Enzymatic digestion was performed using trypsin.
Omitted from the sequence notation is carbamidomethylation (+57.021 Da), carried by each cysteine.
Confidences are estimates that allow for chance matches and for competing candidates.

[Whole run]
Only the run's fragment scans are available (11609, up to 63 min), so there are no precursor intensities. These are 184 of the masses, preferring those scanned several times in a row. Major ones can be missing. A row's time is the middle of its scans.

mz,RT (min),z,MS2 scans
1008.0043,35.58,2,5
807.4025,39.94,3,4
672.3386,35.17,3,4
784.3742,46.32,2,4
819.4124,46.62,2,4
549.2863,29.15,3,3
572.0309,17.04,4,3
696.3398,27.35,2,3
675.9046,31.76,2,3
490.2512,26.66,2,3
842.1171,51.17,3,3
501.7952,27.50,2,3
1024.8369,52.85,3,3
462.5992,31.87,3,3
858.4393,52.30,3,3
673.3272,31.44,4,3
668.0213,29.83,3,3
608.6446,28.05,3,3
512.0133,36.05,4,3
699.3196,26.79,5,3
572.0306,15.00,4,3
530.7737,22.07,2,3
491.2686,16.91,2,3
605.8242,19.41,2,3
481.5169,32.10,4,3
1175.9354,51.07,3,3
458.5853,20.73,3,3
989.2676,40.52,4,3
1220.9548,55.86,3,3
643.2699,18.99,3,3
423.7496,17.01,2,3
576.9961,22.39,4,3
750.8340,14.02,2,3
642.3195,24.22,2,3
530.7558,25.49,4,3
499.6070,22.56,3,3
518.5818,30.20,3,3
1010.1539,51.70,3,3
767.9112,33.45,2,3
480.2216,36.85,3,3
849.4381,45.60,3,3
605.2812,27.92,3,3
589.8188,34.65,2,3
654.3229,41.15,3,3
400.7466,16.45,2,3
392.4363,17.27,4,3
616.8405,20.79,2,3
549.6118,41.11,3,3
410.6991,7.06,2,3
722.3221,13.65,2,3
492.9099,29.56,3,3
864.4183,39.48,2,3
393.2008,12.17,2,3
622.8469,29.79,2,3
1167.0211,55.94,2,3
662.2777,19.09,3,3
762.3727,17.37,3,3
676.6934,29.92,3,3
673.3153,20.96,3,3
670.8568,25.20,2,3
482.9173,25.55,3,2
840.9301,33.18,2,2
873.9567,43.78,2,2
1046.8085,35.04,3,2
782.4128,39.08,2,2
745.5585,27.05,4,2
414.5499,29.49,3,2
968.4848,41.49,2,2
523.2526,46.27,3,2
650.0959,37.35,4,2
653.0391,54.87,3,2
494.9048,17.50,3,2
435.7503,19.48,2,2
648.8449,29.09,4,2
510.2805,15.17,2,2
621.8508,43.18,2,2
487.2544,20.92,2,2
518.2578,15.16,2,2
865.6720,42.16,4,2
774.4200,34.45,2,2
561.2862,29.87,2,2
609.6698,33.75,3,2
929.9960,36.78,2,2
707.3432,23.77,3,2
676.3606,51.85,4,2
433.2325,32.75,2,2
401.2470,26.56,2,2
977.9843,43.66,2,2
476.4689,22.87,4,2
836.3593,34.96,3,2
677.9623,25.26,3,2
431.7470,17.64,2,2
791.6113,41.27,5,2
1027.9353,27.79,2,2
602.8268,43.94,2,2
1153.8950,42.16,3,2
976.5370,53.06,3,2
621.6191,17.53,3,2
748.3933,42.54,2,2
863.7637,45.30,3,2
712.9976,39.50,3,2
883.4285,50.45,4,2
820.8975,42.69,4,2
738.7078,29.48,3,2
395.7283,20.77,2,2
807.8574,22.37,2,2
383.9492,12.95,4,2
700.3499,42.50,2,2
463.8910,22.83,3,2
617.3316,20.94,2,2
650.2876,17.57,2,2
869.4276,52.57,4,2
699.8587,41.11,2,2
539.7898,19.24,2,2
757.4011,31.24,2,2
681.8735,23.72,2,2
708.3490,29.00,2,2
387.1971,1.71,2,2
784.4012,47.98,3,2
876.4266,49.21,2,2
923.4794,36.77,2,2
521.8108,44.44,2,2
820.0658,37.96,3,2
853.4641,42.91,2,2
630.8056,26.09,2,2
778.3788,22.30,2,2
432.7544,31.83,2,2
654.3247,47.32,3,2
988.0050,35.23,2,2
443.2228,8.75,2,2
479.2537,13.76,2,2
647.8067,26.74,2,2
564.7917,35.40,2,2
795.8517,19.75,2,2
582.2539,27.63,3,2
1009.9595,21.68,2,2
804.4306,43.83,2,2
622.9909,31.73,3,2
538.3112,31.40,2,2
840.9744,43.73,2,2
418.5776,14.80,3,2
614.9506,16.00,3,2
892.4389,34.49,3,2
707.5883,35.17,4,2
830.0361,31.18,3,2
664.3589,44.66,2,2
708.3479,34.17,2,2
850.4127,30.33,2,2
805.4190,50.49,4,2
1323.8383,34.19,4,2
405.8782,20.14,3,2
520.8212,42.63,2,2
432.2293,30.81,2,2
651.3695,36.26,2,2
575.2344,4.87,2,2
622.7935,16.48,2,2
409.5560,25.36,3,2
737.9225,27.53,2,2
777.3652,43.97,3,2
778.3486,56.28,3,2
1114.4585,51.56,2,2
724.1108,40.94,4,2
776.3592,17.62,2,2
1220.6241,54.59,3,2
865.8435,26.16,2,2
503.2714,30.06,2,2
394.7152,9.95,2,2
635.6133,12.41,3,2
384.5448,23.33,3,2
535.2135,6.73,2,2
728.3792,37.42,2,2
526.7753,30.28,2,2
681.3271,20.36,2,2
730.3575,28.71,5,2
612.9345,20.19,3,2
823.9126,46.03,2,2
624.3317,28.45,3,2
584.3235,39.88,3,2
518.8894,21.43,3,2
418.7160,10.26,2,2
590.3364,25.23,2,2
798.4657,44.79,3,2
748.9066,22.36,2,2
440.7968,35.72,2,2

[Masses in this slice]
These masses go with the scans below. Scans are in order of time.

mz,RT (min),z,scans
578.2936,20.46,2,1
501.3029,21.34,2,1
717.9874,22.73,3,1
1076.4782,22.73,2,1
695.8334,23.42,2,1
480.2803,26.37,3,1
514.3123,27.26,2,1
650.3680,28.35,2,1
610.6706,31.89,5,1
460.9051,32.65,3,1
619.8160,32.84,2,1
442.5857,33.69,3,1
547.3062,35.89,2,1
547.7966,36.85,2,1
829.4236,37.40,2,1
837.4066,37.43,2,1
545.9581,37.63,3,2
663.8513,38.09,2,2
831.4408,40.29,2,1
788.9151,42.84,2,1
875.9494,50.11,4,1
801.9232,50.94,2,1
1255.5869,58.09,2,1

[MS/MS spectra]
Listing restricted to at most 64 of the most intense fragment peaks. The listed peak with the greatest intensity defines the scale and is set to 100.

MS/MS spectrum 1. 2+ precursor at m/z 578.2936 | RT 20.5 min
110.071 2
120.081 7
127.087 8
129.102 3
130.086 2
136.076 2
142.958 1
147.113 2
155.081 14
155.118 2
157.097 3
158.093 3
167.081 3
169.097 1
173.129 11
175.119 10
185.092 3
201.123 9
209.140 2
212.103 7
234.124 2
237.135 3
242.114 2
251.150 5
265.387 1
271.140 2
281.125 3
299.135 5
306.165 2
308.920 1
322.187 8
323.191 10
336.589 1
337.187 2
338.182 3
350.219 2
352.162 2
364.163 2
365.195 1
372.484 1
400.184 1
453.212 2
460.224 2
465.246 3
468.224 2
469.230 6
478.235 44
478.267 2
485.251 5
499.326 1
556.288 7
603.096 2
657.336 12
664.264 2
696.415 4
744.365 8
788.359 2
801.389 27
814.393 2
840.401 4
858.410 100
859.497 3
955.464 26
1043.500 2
Sequence: LSPGGSTAFYR
Reliability: near certain
Peak identities: {"175.119": "y1", "338.182": "y2", "485.251": "y3", "556.288": "y4", "657.336": "y5", "744.365": "y6", "801.389": "y7", "858.410": "y8", "955.464": "y9", "478.235": "y9²⁺", "201.123": "b2", "158.093": "y1-NH3", "468.224": "y3-NH3", "840.401": "y8-H2O", "469.230": "y9-H2O²⁺", "337.187": "b4-H2O", "173.129": "a2", "127.087": "internal-PG-CO", "155.081": "internal-PG", "157.097": "internal-SP-CO", "167.081": "internal-SP-H2O", "185.092": "internal-SP", "212.103": "internal-PGG", "242.114": "internal-SPG", "299.135": "internal-SPGG", "400.184": "internal-PGGST", "120.081": "Imm-F", "136.076": "Imm-Y"}

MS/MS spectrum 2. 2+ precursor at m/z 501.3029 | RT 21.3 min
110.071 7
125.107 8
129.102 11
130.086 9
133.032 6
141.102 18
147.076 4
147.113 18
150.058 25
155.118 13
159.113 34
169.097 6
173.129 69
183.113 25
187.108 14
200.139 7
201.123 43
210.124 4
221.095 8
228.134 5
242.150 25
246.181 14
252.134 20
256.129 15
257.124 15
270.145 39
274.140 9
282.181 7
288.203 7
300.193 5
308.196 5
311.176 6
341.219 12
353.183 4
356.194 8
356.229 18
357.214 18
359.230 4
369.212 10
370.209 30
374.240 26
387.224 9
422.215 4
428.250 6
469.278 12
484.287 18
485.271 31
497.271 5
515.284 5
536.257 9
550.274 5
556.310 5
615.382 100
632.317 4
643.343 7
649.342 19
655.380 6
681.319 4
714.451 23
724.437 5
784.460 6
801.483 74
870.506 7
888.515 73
Sequence: LSSVLQQVK
Reliability: near certain
Peak identities: {"147.113": "y1", "246.181": "y2", "374.240": "y3", "615.382": "y5", "308.196": "y5²⁺", "714.451": "y6", "801.483": "y7", "888.515": "y8", "201.123": "b2", "387.224": "b4", "129.102": "y1-H2O", "130.086": "y1-NH3", "356.229": "y3-H2O", "357.214": "y3-NH3", "484.287": "y4-H2O", "485.271": "y4-NH3", "784.460": "y7-NH3", "870.506": "y8-H2O", "183.113": "b2-H2O", "270.145": "b3-H2O", "369.212": "b4-H2O", "173.129": "a2", "359.230": "a4", "159.113": "internal-SV-CO", "169.097": "internal-SV-H2O", "187.108": "internal-SV", "200.139": "internal-QV-CO", "228.134": "internal-QV", "242.150": "internal-LQ", "256.129": "internal-SSV-H2O", "257.124": "internal-QQ", "274.140": "internal-SSV", "282.181": "internal-SVL-H2O", "300.193": "internal-SVL", "341.219": "internal-VLQ", "356.194": "internal-QQV", "370.209": "internal-LQQ", "428.250": "internal-SVLQ", "469.278": "internal-VLQQ"}

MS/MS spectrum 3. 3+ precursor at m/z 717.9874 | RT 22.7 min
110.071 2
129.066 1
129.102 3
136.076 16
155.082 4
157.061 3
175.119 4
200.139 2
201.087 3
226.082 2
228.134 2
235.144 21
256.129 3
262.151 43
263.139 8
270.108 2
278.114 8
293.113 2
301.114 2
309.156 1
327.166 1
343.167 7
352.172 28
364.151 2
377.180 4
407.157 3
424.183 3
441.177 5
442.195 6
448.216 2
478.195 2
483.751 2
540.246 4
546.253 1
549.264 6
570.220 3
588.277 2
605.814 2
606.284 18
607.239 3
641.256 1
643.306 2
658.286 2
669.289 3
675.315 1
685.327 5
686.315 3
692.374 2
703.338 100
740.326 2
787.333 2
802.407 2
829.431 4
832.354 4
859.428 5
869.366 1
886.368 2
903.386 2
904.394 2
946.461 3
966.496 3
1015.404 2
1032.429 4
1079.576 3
Sequence: YVYNYEAESSSGVPGTADSR
Reliability: near certain
Peak identities: {"175.119": "y1", "262.151": "y2", "377.180": "y3", "448.216": "y4", "549.264": "y5", "606.284": "y6", "703.338": "y7", "352.172": "y7²⁺", "802.407": "y8", "859.428": "y9", "946.461": "y10", "263.139": "b2", "540.246": "b4", "832.354": "b6", "903.386": "b7", "1032.429": "b8", "588.277": "y6-H2O", "685.327": "y7-H2O", "686.315": "y7-NH3", "343.167": "y7-H2O²⁺", "886.368": "b7-NH3", "1015.404": "b8-NH3", "235.144": "a2", "155.082": "internal-PG", "201.087": "internal-EA", "256.129": "internal-PGT", "278.114": "internal-YN", "293.113": "internal-YE", "327.166": "internal-PGTA", "364.151": "internal-YEA", "407.157": "internal-NYE", "441.177": "internal-YNY", "442.195": "internal-PGTAD", "478.195": "internal-NYEA", "570.220": "internal-YNYE", "136.076": "Imm-Y"}

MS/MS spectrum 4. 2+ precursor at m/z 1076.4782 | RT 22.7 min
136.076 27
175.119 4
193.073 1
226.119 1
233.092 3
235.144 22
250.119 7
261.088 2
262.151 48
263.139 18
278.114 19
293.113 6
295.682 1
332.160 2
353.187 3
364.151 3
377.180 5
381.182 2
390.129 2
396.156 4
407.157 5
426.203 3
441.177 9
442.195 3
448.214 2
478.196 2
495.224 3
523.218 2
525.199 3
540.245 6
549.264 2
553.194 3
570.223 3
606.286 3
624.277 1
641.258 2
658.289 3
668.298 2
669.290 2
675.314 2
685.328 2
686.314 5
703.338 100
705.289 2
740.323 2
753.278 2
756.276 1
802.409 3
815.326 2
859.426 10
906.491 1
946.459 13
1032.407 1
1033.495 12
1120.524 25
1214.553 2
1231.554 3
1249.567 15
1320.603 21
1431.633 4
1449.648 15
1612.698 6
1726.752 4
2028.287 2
The same neutral mass as scan 3, in a different charge state and at about the same time. Shared peaks include scan 3's y3, y4, y5, y6, y7, y8, y9 and y10.
Sequence: YVYNYEAESSSGVPGTADSR
Reliability: near certain
Peak identities: {"175.119": "y1", "262.151": "y2", "377.180": "y3", "448.214": "y4", "549.264": "y5", "606.286": "y6", "703.338": "y7", "802.409": "y8", "859.426": "y9", "946.459": "y10", "1033.495": "y11", "1120.524": "y12", "1249.567": "y13", "1320.603": "y14", "1449.648": "y15", "1612.698": "y16", "1726.752": "y17", "263.139": "b2", "426.203": "b3", "540.245": "b4", "685.328": "y7-H2O", "686.314": "y7-NH3", "1231.554": "y13-H2O", "523.218": "b4-NH3", "815.326": "b6-NH3", "235.144": "a2", "250.119": "internal-YN-CO", "278.114": "internal-YN", "293.113": "internal-YE", "364.151": "internal-YEA", "407.157": "internal-NYE", "441.177": "internal-YNY", "442.195": "internal-PGTAD", "478.196": "internal-NYEA", "570.223": "internal-YNYE", "136.076": "Imm-Y"}

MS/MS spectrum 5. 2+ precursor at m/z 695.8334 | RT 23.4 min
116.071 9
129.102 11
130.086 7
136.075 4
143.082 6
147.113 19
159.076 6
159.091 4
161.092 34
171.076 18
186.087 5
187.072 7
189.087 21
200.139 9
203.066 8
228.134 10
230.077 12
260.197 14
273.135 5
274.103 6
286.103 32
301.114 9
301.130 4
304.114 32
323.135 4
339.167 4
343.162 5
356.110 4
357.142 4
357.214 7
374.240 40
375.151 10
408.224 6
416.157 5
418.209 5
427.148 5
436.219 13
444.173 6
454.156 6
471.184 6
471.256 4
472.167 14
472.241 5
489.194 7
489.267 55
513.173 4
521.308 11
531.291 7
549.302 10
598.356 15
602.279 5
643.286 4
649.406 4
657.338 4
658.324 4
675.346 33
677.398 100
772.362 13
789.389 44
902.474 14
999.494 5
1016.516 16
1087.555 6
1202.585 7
Sequence: none found

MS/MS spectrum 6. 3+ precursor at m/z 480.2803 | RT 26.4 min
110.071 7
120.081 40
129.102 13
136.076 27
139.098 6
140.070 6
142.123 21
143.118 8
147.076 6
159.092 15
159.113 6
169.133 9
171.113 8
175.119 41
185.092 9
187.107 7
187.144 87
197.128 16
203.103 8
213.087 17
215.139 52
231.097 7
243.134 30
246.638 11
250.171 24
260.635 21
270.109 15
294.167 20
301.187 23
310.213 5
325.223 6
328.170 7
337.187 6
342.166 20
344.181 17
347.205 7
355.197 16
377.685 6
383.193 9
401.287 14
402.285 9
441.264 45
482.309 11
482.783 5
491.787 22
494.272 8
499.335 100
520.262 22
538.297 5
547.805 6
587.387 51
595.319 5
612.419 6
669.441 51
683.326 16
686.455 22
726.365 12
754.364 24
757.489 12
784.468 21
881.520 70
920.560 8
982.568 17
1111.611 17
Sequence: ITIETPDGIPVKR
Reliability: near certain
Peak identities: {"175.119": "y1", "402.285": "y3", "499.335": "y4", "250.171": "y4²⁺", "612.419": "y5", "669.441": "y6", "784.468": "y7", "881.520": "y8", "441.264": "y8²⁺", "982.568": "y9", "491.787": "y9²⁺", "1111.611": "y10", "215.139": "b2", "482.309": "y4-NH3", "482.783": "y9-H2O²⁺", "197.128": "b2-H2O", "310.213": "b3-H2O", "187.144": "a2", "143.118": "internal-GI-CO", "171.113": "internal-GI", "185.092": "internal-PD-CO", "203.103": "internal-ET-CO", "213.087": "internal-PD", "231.097": "internal-ET", "243.134": "internal-IE", "270.109": "internal-PDG", "325.223": "internal-PVK", "344.181": "internal-TIE", "383.193": "internal-PDGI"}

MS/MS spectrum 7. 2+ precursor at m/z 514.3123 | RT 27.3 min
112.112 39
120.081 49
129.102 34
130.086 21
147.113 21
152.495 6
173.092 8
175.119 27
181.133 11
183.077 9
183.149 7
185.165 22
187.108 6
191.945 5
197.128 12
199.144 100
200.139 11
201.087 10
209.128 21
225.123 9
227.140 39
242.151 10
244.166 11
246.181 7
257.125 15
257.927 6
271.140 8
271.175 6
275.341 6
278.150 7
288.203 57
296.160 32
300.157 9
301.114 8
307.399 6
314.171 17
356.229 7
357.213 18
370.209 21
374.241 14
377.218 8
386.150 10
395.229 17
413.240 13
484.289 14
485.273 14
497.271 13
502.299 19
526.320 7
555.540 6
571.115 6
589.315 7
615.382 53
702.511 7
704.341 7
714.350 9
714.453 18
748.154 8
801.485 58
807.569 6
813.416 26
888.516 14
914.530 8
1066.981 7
Compared with scan 2, this peptide measures about 26.02 Da heavier. Recurring here: that scan's y1, y2, y3, y5, y6, y7 and y8. Shifted by that mass: scan 2's b2 to 227.140, b4 to 413.240.
Sequence: (+26)-LSSVLQQVK
Reliability: very likely
Peak identities: {"147.113": "y1", "246.181": "y2", "374.241": "y3", "502.299": "y4", "615.382": "y5", "714.453": "y6", "801.485": "y7", "888.516": "y8", "227.140": "b2", "314.171": "b3", "413.240": "b4", "526.320": "b5", "129.102": "y1-H2O", "130.086": "y1-NH3", "356.229": "y3-H2O", "357.213": "y3-NH3", "484.289": "y4-H2O", "485.273": "y4-NH3", "209.128": "b2-H2O", "296.160": "b3-H2O", "395.229": "b4-H2O", "112.112": "a1", "199.144": "a2", "187.108": "internal-SV", "242.151": "internal-LQ", "257.125": "internal-QQ", "370.209": "internal-LQQ"}

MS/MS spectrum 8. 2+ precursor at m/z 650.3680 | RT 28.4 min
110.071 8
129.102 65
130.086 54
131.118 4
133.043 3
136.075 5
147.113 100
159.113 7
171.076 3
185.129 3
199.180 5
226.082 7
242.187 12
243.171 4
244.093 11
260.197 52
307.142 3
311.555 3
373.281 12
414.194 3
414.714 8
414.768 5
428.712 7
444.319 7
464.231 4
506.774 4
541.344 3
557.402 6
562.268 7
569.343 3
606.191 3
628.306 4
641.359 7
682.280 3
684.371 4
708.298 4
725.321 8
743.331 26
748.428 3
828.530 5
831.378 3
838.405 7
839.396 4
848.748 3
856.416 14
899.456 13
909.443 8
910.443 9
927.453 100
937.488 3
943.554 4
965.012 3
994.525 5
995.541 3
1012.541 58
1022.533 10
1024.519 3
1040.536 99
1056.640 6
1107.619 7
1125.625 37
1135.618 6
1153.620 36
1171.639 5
Sequence: ENLDRDIALLK
Reliability: near certain
Peak identities: {"147.113": "y1", "260.197": "y2", "373.281": "y3", "444.319": "y4", "557.402": "y5", "828.530": "y7", "414.768": "y7²⁺", "943.554": "y8", "1056.640": "y9", "244.093": "b2", "628.306": "b5", "743.331": "b6", "856.416": "b7", "428.712": "b7²⁺", "927.453": "b8", "464.231": "b8²⁺", "1040.536": "b9", "1153.620": "b10", "129.102": "y1-H2O", "130.086": "y1-NH3", "242.187": "y2-H2O", "243.171": "y2-NH3", "226.082": "b2-H2O", "725.321": "b6-H2O", "838.405": "b7-H2O", "839.396": "b7-NH3", "909.443": "b8-H2O", "1022.533": "b9-H2O", "1135.618": "b10-H2O", "899.456": "a8", "1012.541": "a9", "1125.625": "a10", "641.359": "p-H2O²⁺", "185.129": "internal-IA"}

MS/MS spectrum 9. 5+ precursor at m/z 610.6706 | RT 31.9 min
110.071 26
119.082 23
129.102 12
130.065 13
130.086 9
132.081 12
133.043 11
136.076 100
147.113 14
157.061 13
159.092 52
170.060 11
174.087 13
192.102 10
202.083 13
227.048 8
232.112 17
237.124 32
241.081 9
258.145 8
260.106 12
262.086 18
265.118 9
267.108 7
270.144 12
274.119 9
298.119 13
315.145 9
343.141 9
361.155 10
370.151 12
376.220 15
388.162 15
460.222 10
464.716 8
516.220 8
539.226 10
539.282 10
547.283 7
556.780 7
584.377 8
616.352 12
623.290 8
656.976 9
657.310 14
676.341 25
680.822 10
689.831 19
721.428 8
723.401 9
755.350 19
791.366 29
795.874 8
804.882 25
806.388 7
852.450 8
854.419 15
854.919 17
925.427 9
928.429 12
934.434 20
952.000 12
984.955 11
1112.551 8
Sequence: NSWQEGDTYTCVVMHEALHN(deam)HYTQK
Reliability: near certain
Peak identities: {"147.113": "y1", "376.220": "y3", "539.282": "y4", "270.144": "y4²⁺", "676.341": "y5", "791.366": "y6", "928.429": "y7", "464.716": "y7²⁺", "1112.551": "y9", "556.780": "y9²⁺", "689.831": "y11²⁺", "460.222": "y11³⁺", "755.350": "y12²⁺", "804.882": "y13²⁺", "854.419": "y14²⁺", "934.434": "y15²⁺", "623.290": "y15³⁺", "984.955": "y16²⁺", "656.976": "y16³⁺", "202.083": "b2", "388.162": "b3", "516.220": "b4", "129.102": "y1-H2O", "130.086": "y1-NH3", "258.145": "y2-NH3", "680.822": "y11-H2O²⁺", "795.874": "y13-H2O²⁺", "925.427": "y15-H2O²⁺", "370.151": "b3-H2O", "174.087": "a2", "232.112": "internal-CV-CO", "237.124": "internal-TY-CO", "260.106": "internal-CV", "262.086": "internal-TC", "265.118": "internal-TY", "267.108": "internal-HE", "274.119": "internal-SW", "315.145": "internal-WQ", "343.141": "internal-TCV-H2O", "361.155": "internal-TCV", "110.071": "Imm-H", "133.043": "Imm-C(cam)", "136.076": "Imm-Y", "159.092": "Imm-W", "657.310": "y16³⁺ 13C", "854.919": "y14²⁺ 13C"}

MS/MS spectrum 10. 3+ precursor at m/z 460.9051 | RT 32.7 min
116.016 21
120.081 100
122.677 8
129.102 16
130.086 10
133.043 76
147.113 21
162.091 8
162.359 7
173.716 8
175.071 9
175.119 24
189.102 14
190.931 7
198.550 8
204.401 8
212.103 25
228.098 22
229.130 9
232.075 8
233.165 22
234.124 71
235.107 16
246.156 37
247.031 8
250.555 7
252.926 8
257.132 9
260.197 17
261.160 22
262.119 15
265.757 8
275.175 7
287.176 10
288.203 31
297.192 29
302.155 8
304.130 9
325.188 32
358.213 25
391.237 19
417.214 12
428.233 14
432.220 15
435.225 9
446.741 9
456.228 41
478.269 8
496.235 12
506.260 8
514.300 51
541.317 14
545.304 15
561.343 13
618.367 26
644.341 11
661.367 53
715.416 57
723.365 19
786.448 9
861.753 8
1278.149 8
Sequence: LFSSACPGGIMLK
Reliability: near certain
Peak identities: {"147.113": "y1", "260.197": "y2", "391.237": "y3", "561.343": "y5", "618.367": "y6", "715.416": "y7", "358.213": "y7²⁺", "261.160": "b2", "435.225": "b4", "506.260": "b5", "129.102": "y1-H2O", "130.086": "y1-NH3", "417.214": "b4-H2O", "233.165": "a2", "478.269": "a5", "212.103": "internal-PGG", "302.155": "internal-GIM", "325.188": "internal-PGGI", "456.228": "internal-PGGIM", "120.081": "Imm-F", "133.043": "Imm-C(cam)"}

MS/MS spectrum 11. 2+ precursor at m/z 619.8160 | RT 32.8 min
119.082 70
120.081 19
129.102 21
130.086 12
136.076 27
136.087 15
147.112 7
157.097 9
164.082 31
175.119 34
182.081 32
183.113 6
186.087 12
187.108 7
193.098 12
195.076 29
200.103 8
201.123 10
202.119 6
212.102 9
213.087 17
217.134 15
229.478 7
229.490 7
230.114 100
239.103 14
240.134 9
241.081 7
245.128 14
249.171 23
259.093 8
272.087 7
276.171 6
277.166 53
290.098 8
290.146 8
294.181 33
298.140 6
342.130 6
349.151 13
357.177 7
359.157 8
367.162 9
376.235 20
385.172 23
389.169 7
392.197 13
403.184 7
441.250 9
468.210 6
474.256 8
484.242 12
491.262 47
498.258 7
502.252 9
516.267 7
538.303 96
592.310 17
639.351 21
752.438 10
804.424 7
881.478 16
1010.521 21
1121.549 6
Sequence: no reliable match

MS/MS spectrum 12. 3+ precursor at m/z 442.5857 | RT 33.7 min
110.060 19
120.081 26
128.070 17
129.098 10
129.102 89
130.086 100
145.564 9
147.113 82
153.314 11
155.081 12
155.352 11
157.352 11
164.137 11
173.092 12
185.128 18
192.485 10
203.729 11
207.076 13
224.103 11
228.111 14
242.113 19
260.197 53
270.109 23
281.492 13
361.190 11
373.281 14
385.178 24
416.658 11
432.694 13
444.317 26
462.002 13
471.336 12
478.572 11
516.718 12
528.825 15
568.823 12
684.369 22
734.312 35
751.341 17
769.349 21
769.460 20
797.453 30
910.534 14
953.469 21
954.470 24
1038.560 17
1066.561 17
Against scan 8, this peptide measures about 26.01 Da heavier. Shared peaks include scan 8's y1, y2, y3 and y4. Shifted by that mass: scan 8's b2 to 270.109, b6 to 769.349, b8 to 953.469, b9 to 1066.561.
Sequence: (+26)-ENLDRDIALLK
Reliability: very likely
Peak identities: {"147.113": "y1", "260.197": "y2", "373.281": "y3", "444.317": "y4", "528.825": "y9²⁺", "270.109": "b2", "769.349": "b6", "385.178": "b6²⁺", "953.469": "b8", "1066.561": "b9", "129.102": "y1-H2O", "130.086": "y1-NH3", "751.341": "b6-H2O", "128.070": "a1", "242.113": "a2", "1038.560": "a9", "185.128": "internal-IA", "954.470": "b8 13C"}

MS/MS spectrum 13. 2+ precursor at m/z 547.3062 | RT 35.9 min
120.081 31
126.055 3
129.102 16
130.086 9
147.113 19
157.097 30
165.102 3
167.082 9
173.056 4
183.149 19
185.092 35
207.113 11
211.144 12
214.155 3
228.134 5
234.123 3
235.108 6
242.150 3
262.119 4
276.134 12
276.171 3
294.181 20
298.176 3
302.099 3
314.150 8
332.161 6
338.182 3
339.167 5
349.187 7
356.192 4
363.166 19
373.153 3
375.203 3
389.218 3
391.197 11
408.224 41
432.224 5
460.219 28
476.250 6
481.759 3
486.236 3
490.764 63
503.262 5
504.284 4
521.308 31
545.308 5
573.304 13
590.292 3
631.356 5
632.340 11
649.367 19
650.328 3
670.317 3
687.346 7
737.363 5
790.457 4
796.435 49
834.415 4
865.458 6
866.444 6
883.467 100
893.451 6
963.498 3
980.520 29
Sequence: IPSFQINFK
Reliability: near certain
Peak identities: {"147.113": "y1", "294.181": "y2", "408.224": "y3", "521.308": "y4", "649.367": "y5", "796.435": "y6", "883.467": "y7", "980.520": "y8", "490.764": "y8²⁺", "211.144": "b2", "298.176": "b3", "573.304": "b5", "129.102": "y1-H2O", "130.086": "y1-NH3", "276.171": "y2-H2O", "391.197": "y3-NH3", "504.284": "y4-NH3", "632.340": "y5-NH3", "865.458": "y7-H2O", "866.444": "y7-NH3", "963.498": "y8-NH3", "481.759": "y8-H2O²⁺", "183.149": "a2", "545.308": "a5", "157.097": "internal-PS-CO", "167.082": "internal-PS-H2O", "185.092": "internal-PS", "207.113": "internal-SF-CO", "214.155": "internal-QI-CO", "228.134": "internal-IN", "234.123": "internal-NF-CO", "235.108": "internal-SF", "242.150": "internal-QI", "262.119": "internal-NF", "276.134": "internal-FQ", "314.150": "internal-PSF-H2O", "332.161": "internal-PSF", "356.192": "internal-QIN", "363.166": "internal-SFQ", "375.203": "internal-INF", "389.218": "internal-FQI", "460.219": "internal-PSFQ", "476.250": "internal-SFQI", "503.262": "internal-FQIN", "687.346": "internal-PSFQIN", "120.081": "Imm-F"}

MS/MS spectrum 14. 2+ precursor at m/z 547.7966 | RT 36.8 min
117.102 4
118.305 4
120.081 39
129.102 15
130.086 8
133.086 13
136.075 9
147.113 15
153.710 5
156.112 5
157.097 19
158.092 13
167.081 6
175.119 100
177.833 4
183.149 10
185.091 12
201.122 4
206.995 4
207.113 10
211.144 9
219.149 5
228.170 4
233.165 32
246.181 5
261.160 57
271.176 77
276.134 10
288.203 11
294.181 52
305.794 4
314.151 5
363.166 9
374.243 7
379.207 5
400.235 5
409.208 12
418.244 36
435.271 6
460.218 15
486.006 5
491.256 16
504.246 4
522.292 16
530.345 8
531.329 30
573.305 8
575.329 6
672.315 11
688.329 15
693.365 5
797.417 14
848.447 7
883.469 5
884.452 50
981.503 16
Compared with scan 13, the neutral mass is about 0.98 Da heavier. The peaks in common include that scan's b2, b5, y1 and y2. Moved by the same mass: scan 13's y3 to 409.208, y4 to 522.292, y6 to 797.417, y7 to 884.452, y8 to 981.503.
Sequence: IPSFQIN(deam)FK
Reliability: near certain
Peak identities: {"147.113": "y1", "294.181": "y2", "409.208": "y3", "522.292": "y4", "797.417": "y6", "884.452": "y7", "981.503": "y8", "491.256": "y8²⁺", "211.144": "b2", "573.305": "b5", "129.102": "y1-H2O", "130.086": "y1-NH3", "183.149": "a2", "363.166": "internal-SFQ", "460.218": "internal-PSFQ", "504.246": "internal-FQIN(deam)", "688.329": "internal-PSFQIN(deam)", "120.081": "Imm-F"}

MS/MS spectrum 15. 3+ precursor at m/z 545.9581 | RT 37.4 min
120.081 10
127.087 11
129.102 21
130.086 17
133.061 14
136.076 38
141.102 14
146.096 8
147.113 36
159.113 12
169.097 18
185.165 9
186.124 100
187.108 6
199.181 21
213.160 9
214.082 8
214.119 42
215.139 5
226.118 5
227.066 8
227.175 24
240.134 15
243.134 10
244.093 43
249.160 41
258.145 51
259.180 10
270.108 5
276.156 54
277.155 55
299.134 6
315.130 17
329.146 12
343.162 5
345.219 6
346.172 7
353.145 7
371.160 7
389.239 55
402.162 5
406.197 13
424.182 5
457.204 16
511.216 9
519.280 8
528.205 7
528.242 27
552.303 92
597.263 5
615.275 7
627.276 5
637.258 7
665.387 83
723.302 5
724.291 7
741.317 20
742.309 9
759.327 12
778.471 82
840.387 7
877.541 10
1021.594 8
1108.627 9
Sequence: NVDQASGSVLLYLEK
Reliability: near certain
Peak identities: {"147.113": "y1", "276.156": "y2", "389.239": "y3", "552.303": "y4", "665.387": "y5", "778.471": "y6", "877.541": "y7", "1021.594": "y9", "1108.627": "y10", "214.119": "b2", "329.146": "b3", "457.204": "b4", "528.242": "b5", "615.275": "b6", "759.327": "b8", "129.102": "y1-H2O", "130.086": "y1-NH3", "258.145": "y2-H2O", "511.216": "b5-NH3", "597.263": "b6-H2O", "741.317": "b8-H2O", "840.387": "b9-H2O", "186.124": "a2", "159.113": "internal-SV-CO", "169.097": "internal-SV-H2O", "185.165": "internal-VL-CO", "187.108": "internal-SV", "199.181": "internal-LL-CO", "213.160": "internal-VL", "215.139": "internal-LE-CO", "227.175": "internal-LL", "243.134": "internal-LE", "244.093": "internal-DQ", "249.160": "internal-LY-CO", "277.155": "internal-LY", "315.130": "internal-DQA", "343.162": "internal-VDQ", "402.162": "internal-DQAS", "406.197": "internal-YLE", "519.280": "internal-LYLE", "136.076": "Imm-Y"}

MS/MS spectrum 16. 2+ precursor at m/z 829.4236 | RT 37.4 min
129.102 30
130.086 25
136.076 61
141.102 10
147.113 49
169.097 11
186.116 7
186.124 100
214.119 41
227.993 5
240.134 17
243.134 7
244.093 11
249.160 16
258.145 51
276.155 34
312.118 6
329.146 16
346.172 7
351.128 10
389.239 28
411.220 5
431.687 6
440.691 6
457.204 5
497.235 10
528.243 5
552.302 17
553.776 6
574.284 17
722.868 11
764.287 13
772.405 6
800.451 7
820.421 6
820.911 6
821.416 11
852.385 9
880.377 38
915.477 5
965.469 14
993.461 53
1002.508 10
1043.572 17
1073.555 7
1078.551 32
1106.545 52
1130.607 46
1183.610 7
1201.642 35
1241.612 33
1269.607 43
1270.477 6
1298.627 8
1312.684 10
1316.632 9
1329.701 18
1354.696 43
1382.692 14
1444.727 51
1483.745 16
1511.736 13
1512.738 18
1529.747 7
Sequence: unassigned

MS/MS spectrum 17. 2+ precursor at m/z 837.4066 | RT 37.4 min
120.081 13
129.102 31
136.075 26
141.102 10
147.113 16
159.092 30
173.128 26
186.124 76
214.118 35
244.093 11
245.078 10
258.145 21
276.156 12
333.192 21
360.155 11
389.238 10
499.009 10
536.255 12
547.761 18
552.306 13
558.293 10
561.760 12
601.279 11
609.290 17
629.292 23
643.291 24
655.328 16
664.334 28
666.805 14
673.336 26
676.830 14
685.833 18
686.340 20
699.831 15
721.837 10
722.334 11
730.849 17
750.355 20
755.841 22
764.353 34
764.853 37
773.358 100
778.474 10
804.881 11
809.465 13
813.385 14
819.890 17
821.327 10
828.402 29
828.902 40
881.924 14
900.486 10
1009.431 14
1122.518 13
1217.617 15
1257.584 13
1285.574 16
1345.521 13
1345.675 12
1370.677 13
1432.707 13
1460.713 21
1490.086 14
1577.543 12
Sequence: unassigned

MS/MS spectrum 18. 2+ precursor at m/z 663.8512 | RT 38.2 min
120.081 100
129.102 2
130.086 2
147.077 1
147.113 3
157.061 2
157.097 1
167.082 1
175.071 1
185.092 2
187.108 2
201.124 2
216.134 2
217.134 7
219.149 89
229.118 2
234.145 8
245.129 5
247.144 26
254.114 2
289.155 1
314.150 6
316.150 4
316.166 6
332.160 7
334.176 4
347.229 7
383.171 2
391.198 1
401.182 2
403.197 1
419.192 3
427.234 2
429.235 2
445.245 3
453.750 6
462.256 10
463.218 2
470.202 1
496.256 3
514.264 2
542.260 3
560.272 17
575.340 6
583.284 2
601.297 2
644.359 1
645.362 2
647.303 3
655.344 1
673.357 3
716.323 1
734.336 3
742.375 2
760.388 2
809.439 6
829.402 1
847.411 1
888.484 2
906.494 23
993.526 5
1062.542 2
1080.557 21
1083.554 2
Sequence: FVSSPFSLDLSK
Reliability: near certain
Peak identities: {"147.113": "y1", "234.145": "y2", "347.229": "y3", "462.256": "y4", "575.340": "y5", "809.439": "y7", "906.494": "y8", "453.750": "y8²⁺", "993.526": "y9", "1080.557": "y10", "247.144": "b2", "334.176": "b3", "129.102": "y1-H2O", "130.086": "y1-NH3", "216.134": "y2-H2O", "644.359": "y6-H2O", "888.484": "y8-H2O", "1062.542": "y10-H2O", "316.166": "b3-H2O", "403.197": "b4-H2O", "219.149": "a2", "655.344": "p-NH3²⁺", "147.077": "internal-SS-CO", "157.061": "internal-SS-H2O", "157.097": "internal-SP-CO", "167.082": "internal-SP-H2O", "175.071": "internal-SS", "185.092": "internal-SP", "187.108": "internal-VS", "201.124": "internal-SL", "217.134": "internal-PF-CO", "229.118": "internal-LD", "245.129": "internal-PF", "314.150": "internal-SPF-H2O", "316.150": "internal-SLD", "332.160": "internal-SPF", "419.192": "internal-SSPF", "429.235": "internal-SLDL", "445.245": "internal-PFSL", "463.218": "internal-FSLD", "560.272": "internal-PFSLD", "673.357": "internal-PFSLDL", "120.081": "Imm-F"}

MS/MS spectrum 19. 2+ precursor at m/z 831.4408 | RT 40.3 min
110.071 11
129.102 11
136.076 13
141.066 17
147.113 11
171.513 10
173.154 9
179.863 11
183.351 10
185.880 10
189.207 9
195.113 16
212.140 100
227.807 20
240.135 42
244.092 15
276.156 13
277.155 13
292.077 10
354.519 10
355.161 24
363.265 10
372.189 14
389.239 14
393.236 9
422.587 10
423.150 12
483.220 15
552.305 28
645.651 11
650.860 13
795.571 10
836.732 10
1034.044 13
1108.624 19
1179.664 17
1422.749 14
Compared with scan 15, the neutral mass is about 26.01 Da heavier. Shared peaks include that scan's y1, y2, y3, y4 and y10. Shifted by that mass: that scan's b2 to 240.135, b3 to 355.161, b4 to 483.220.
Sequence: (+26)-NVDQASGSVLLYLEK
Reliability: very likely
Peak identities: {"147.113": "y1", "276.156": "y2", "389.239": "y3", "552.305": "y4", "1108.624": "y10", "1179.664": "y11", "1422.749": "y13", "141.066": "b1", "240.135": "b2", "355.161": "b3", "483.220": "b4", "129.102": "y1-H2O", "212.140": "a2", "244.092": "internal-DQ", "277.155": "internal-LY", "136.076": "Imm-Y"}

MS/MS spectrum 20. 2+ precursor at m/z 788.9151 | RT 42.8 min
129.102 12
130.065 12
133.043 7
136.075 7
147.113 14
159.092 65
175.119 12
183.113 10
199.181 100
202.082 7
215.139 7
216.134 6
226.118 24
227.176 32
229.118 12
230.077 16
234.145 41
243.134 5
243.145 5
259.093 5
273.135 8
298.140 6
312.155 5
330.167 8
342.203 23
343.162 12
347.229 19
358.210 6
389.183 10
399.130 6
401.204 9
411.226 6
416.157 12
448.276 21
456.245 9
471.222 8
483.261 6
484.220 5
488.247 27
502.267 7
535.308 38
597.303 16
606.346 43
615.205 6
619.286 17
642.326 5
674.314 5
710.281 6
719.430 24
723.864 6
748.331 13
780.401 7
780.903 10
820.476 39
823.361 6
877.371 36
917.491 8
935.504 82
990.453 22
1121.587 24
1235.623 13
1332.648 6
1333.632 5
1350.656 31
Sequence: LLDNWDTLASTLSK
Reliability: near certain
Peak identities: {"147.113": "y1", "234.145": "y2", "347.229": "y3", "448.276": "y4", "535.308": "y5", "606.346": "y6", "719.430": "y7", "820.476": "y8", "935.504": "y9", "1121.587": "y10", "1235.623": "y11", "1350.656": "y12", "227.176": "b2", "342.203": "b3", "456.245": "b4", "642.326": "b5", "129.102": "y1-H2O", "216.134": "y2-H2O", "917.491": "y9-H2O", "1332.648": "y12-H2O", "1333.632": "y12-NH3", "723.864": "y13-NH3²⁺", "199.181": "a2", "780.401": "p-NH3²⁺", "202.082": "internal-DN-CO", "215.139": "internal-TL", "229.118": "internal-LD", "230.077": "internal-DN", "312.155": "internal-DTL-H2O", "330.167": "internal-DTL", "343.162": "internal-LDN", "401.204": "internal-DTLA", "416.157": "internal-DNW", "159.092": "Imm-W", "780.903": "p-NH3²⁺ 13C"}
Looks chimeric with: GDPQYLLDSNSWIEEMPSER/3 at m/z 789.36, with y1 175.119, y4 488.247, y5 619.286, b6 674.314, y6 748.331, y7 877.371, y8 990.453

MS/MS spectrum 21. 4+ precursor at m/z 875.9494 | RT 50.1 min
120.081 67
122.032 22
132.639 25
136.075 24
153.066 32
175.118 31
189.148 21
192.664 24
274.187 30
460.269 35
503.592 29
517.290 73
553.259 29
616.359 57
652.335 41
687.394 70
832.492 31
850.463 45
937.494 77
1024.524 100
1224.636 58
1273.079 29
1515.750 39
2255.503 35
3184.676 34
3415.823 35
Sequence: ESGPSLVKPSQTLSLTCTVSGFSLSSYAVGWVR
Reliability: very likely
Peak identities: {"175.118": "y1", "274.187": "y2", "460.269": "y3", "517.290": "y4", "616.359": "y5", "687.394": "y6", "850.463": "y7", "937.494": "y8", "1024.524": "y9", "1224.636": "y11", "1515.750": "y14", "553.259": "b6-H2O", "652.335": "b7-H2O", "120.081": "Imm-F", "136.075": "Imm-Y"}

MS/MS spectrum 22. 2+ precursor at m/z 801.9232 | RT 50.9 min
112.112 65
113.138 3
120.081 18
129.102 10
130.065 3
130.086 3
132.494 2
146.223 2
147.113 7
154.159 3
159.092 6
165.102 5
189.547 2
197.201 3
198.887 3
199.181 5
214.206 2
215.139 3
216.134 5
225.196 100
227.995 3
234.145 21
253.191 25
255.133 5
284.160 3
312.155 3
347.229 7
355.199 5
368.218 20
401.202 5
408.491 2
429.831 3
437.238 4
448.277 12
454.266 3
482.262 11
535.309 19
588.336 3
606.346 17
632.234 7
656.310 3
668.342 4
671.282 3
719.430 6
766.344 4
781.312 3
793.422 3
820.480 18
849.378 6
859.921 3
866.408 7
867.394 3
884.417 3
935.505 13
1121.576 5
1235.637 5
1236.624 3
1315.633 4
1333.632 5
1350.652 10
Compared with scan 20, this peptide measures about 26.02 Da heavier. Shared peaks include scan 20's y5, y6, y7, y8, y9, y10, y11 and y12. Shifted by that mass: scan 20's b2 to 253.191, b3 to 368.218, b4 to 482.262, b5 to 668.342.
Sequence: (+26)-LLDNWDTLASTLSK
Reliability: likely
Peak identities: {"147.113": "y1", "234.145": "y2", "347.229": "y3", "448.277": "y4", "535.309": "y5", "606.346": "y6", "719.430": "y7", "820.480": "y8", "935.505": "y9", "1121.576": "y10", "1235.637": "y11", "1350.652": "y12", "253.191": "b2", "368.218": "b3", "482.262": "b4", "668.342": "b5", "884.417": "b7", "129.102": "y1-H2O", "130.086": "y1-NH3", "216.134": "y2-H2O", "588.336": "y6-H2O", "1333.632": "y12-NH3", "766.344": "b6-NH3", "866.408": "b7-H2O", "867.394": "b7-NH3", "112.112": "a1", "225.196": "a2", "454.266": "a4", "215.139": "internal-TL", "401.202": "internal-DTLA", "159.092": "Imm-W"}

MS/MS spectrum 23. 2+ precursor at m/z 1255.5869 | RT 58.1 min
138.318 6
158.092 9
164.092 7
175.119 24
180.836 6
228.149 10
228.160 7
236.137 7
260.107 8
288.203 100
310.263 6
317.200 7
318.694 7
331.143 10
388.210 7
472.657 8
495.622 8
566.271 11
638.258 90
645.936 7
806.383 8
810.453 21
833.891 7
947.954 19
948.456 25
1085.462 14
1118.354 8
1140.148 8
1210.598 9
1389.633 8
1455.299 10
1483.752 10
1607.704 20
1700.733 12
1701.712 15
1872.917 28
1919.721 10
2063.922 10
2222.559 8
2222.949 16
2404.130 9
Sequence: GICVADPYEVTVMQDFFIDLR + a sodium ion in place of a proton (+21.982 Da) (site open)
Reliability: toss-up
Peak identities: {"175.119": "y1", "288.203": "y2", "810.453": "y6", "1483.752": "y12", "1872.917": "y15", "331.143": "b3", "638.258": "b6", "1700.733": "b15", "158.092": "y1-NH3", "2063.922": "y17-NH3", "260.107": "internal-CV"}

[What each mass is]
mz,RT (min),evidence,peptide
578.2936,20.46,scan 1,LSPGGSTAFYR
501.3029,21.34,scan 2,LSSVLQQVK
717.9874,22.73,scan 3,YVYNYEAESSSGVPGTADSR
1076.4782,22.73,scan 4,YVYNYEAESSSGVPGTADSR
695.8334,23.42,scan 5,unknown
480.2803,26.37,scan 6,ITIETPDGIPVKR
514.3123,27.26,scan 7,(+26)-LSSVLQQVK
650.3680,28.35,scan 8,ENLDRDIALLK
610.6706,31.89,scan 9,NSWQEGDTYTCVVMHEALHN(deam)HYTQK
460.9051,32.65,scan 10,LFSSACPGGIMLK
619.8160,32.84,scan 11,unknown
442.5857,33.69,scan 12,(+26)-ENLDRDIALLK
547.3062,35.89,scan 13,IPSFQINFK
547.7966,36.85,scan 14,IPSFQIN(deam)FK
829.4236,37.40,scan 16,unknown
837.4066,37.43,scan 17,unknown
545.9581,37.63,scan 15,NVDQASGSVLLYLEK
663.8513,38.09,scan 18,FVSSPFSLDLSK
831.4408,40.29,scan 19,(+26)-NVDQASGSVLLYLEK
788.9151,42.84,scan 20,LLDNWDTLASTLSK
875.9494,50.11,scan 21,ESGPSLVKPSQTLSLTCTVSGFSLSSYAVGWVR
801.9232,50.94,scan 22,(+26)-LLDNWDTLASTLSK (uncertain)
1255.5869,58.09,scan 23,"GICVADPYEVTVMQDFFIDLR plus a sodium ion in place of a proton (+21.982 Da), site not determined (only a guess)"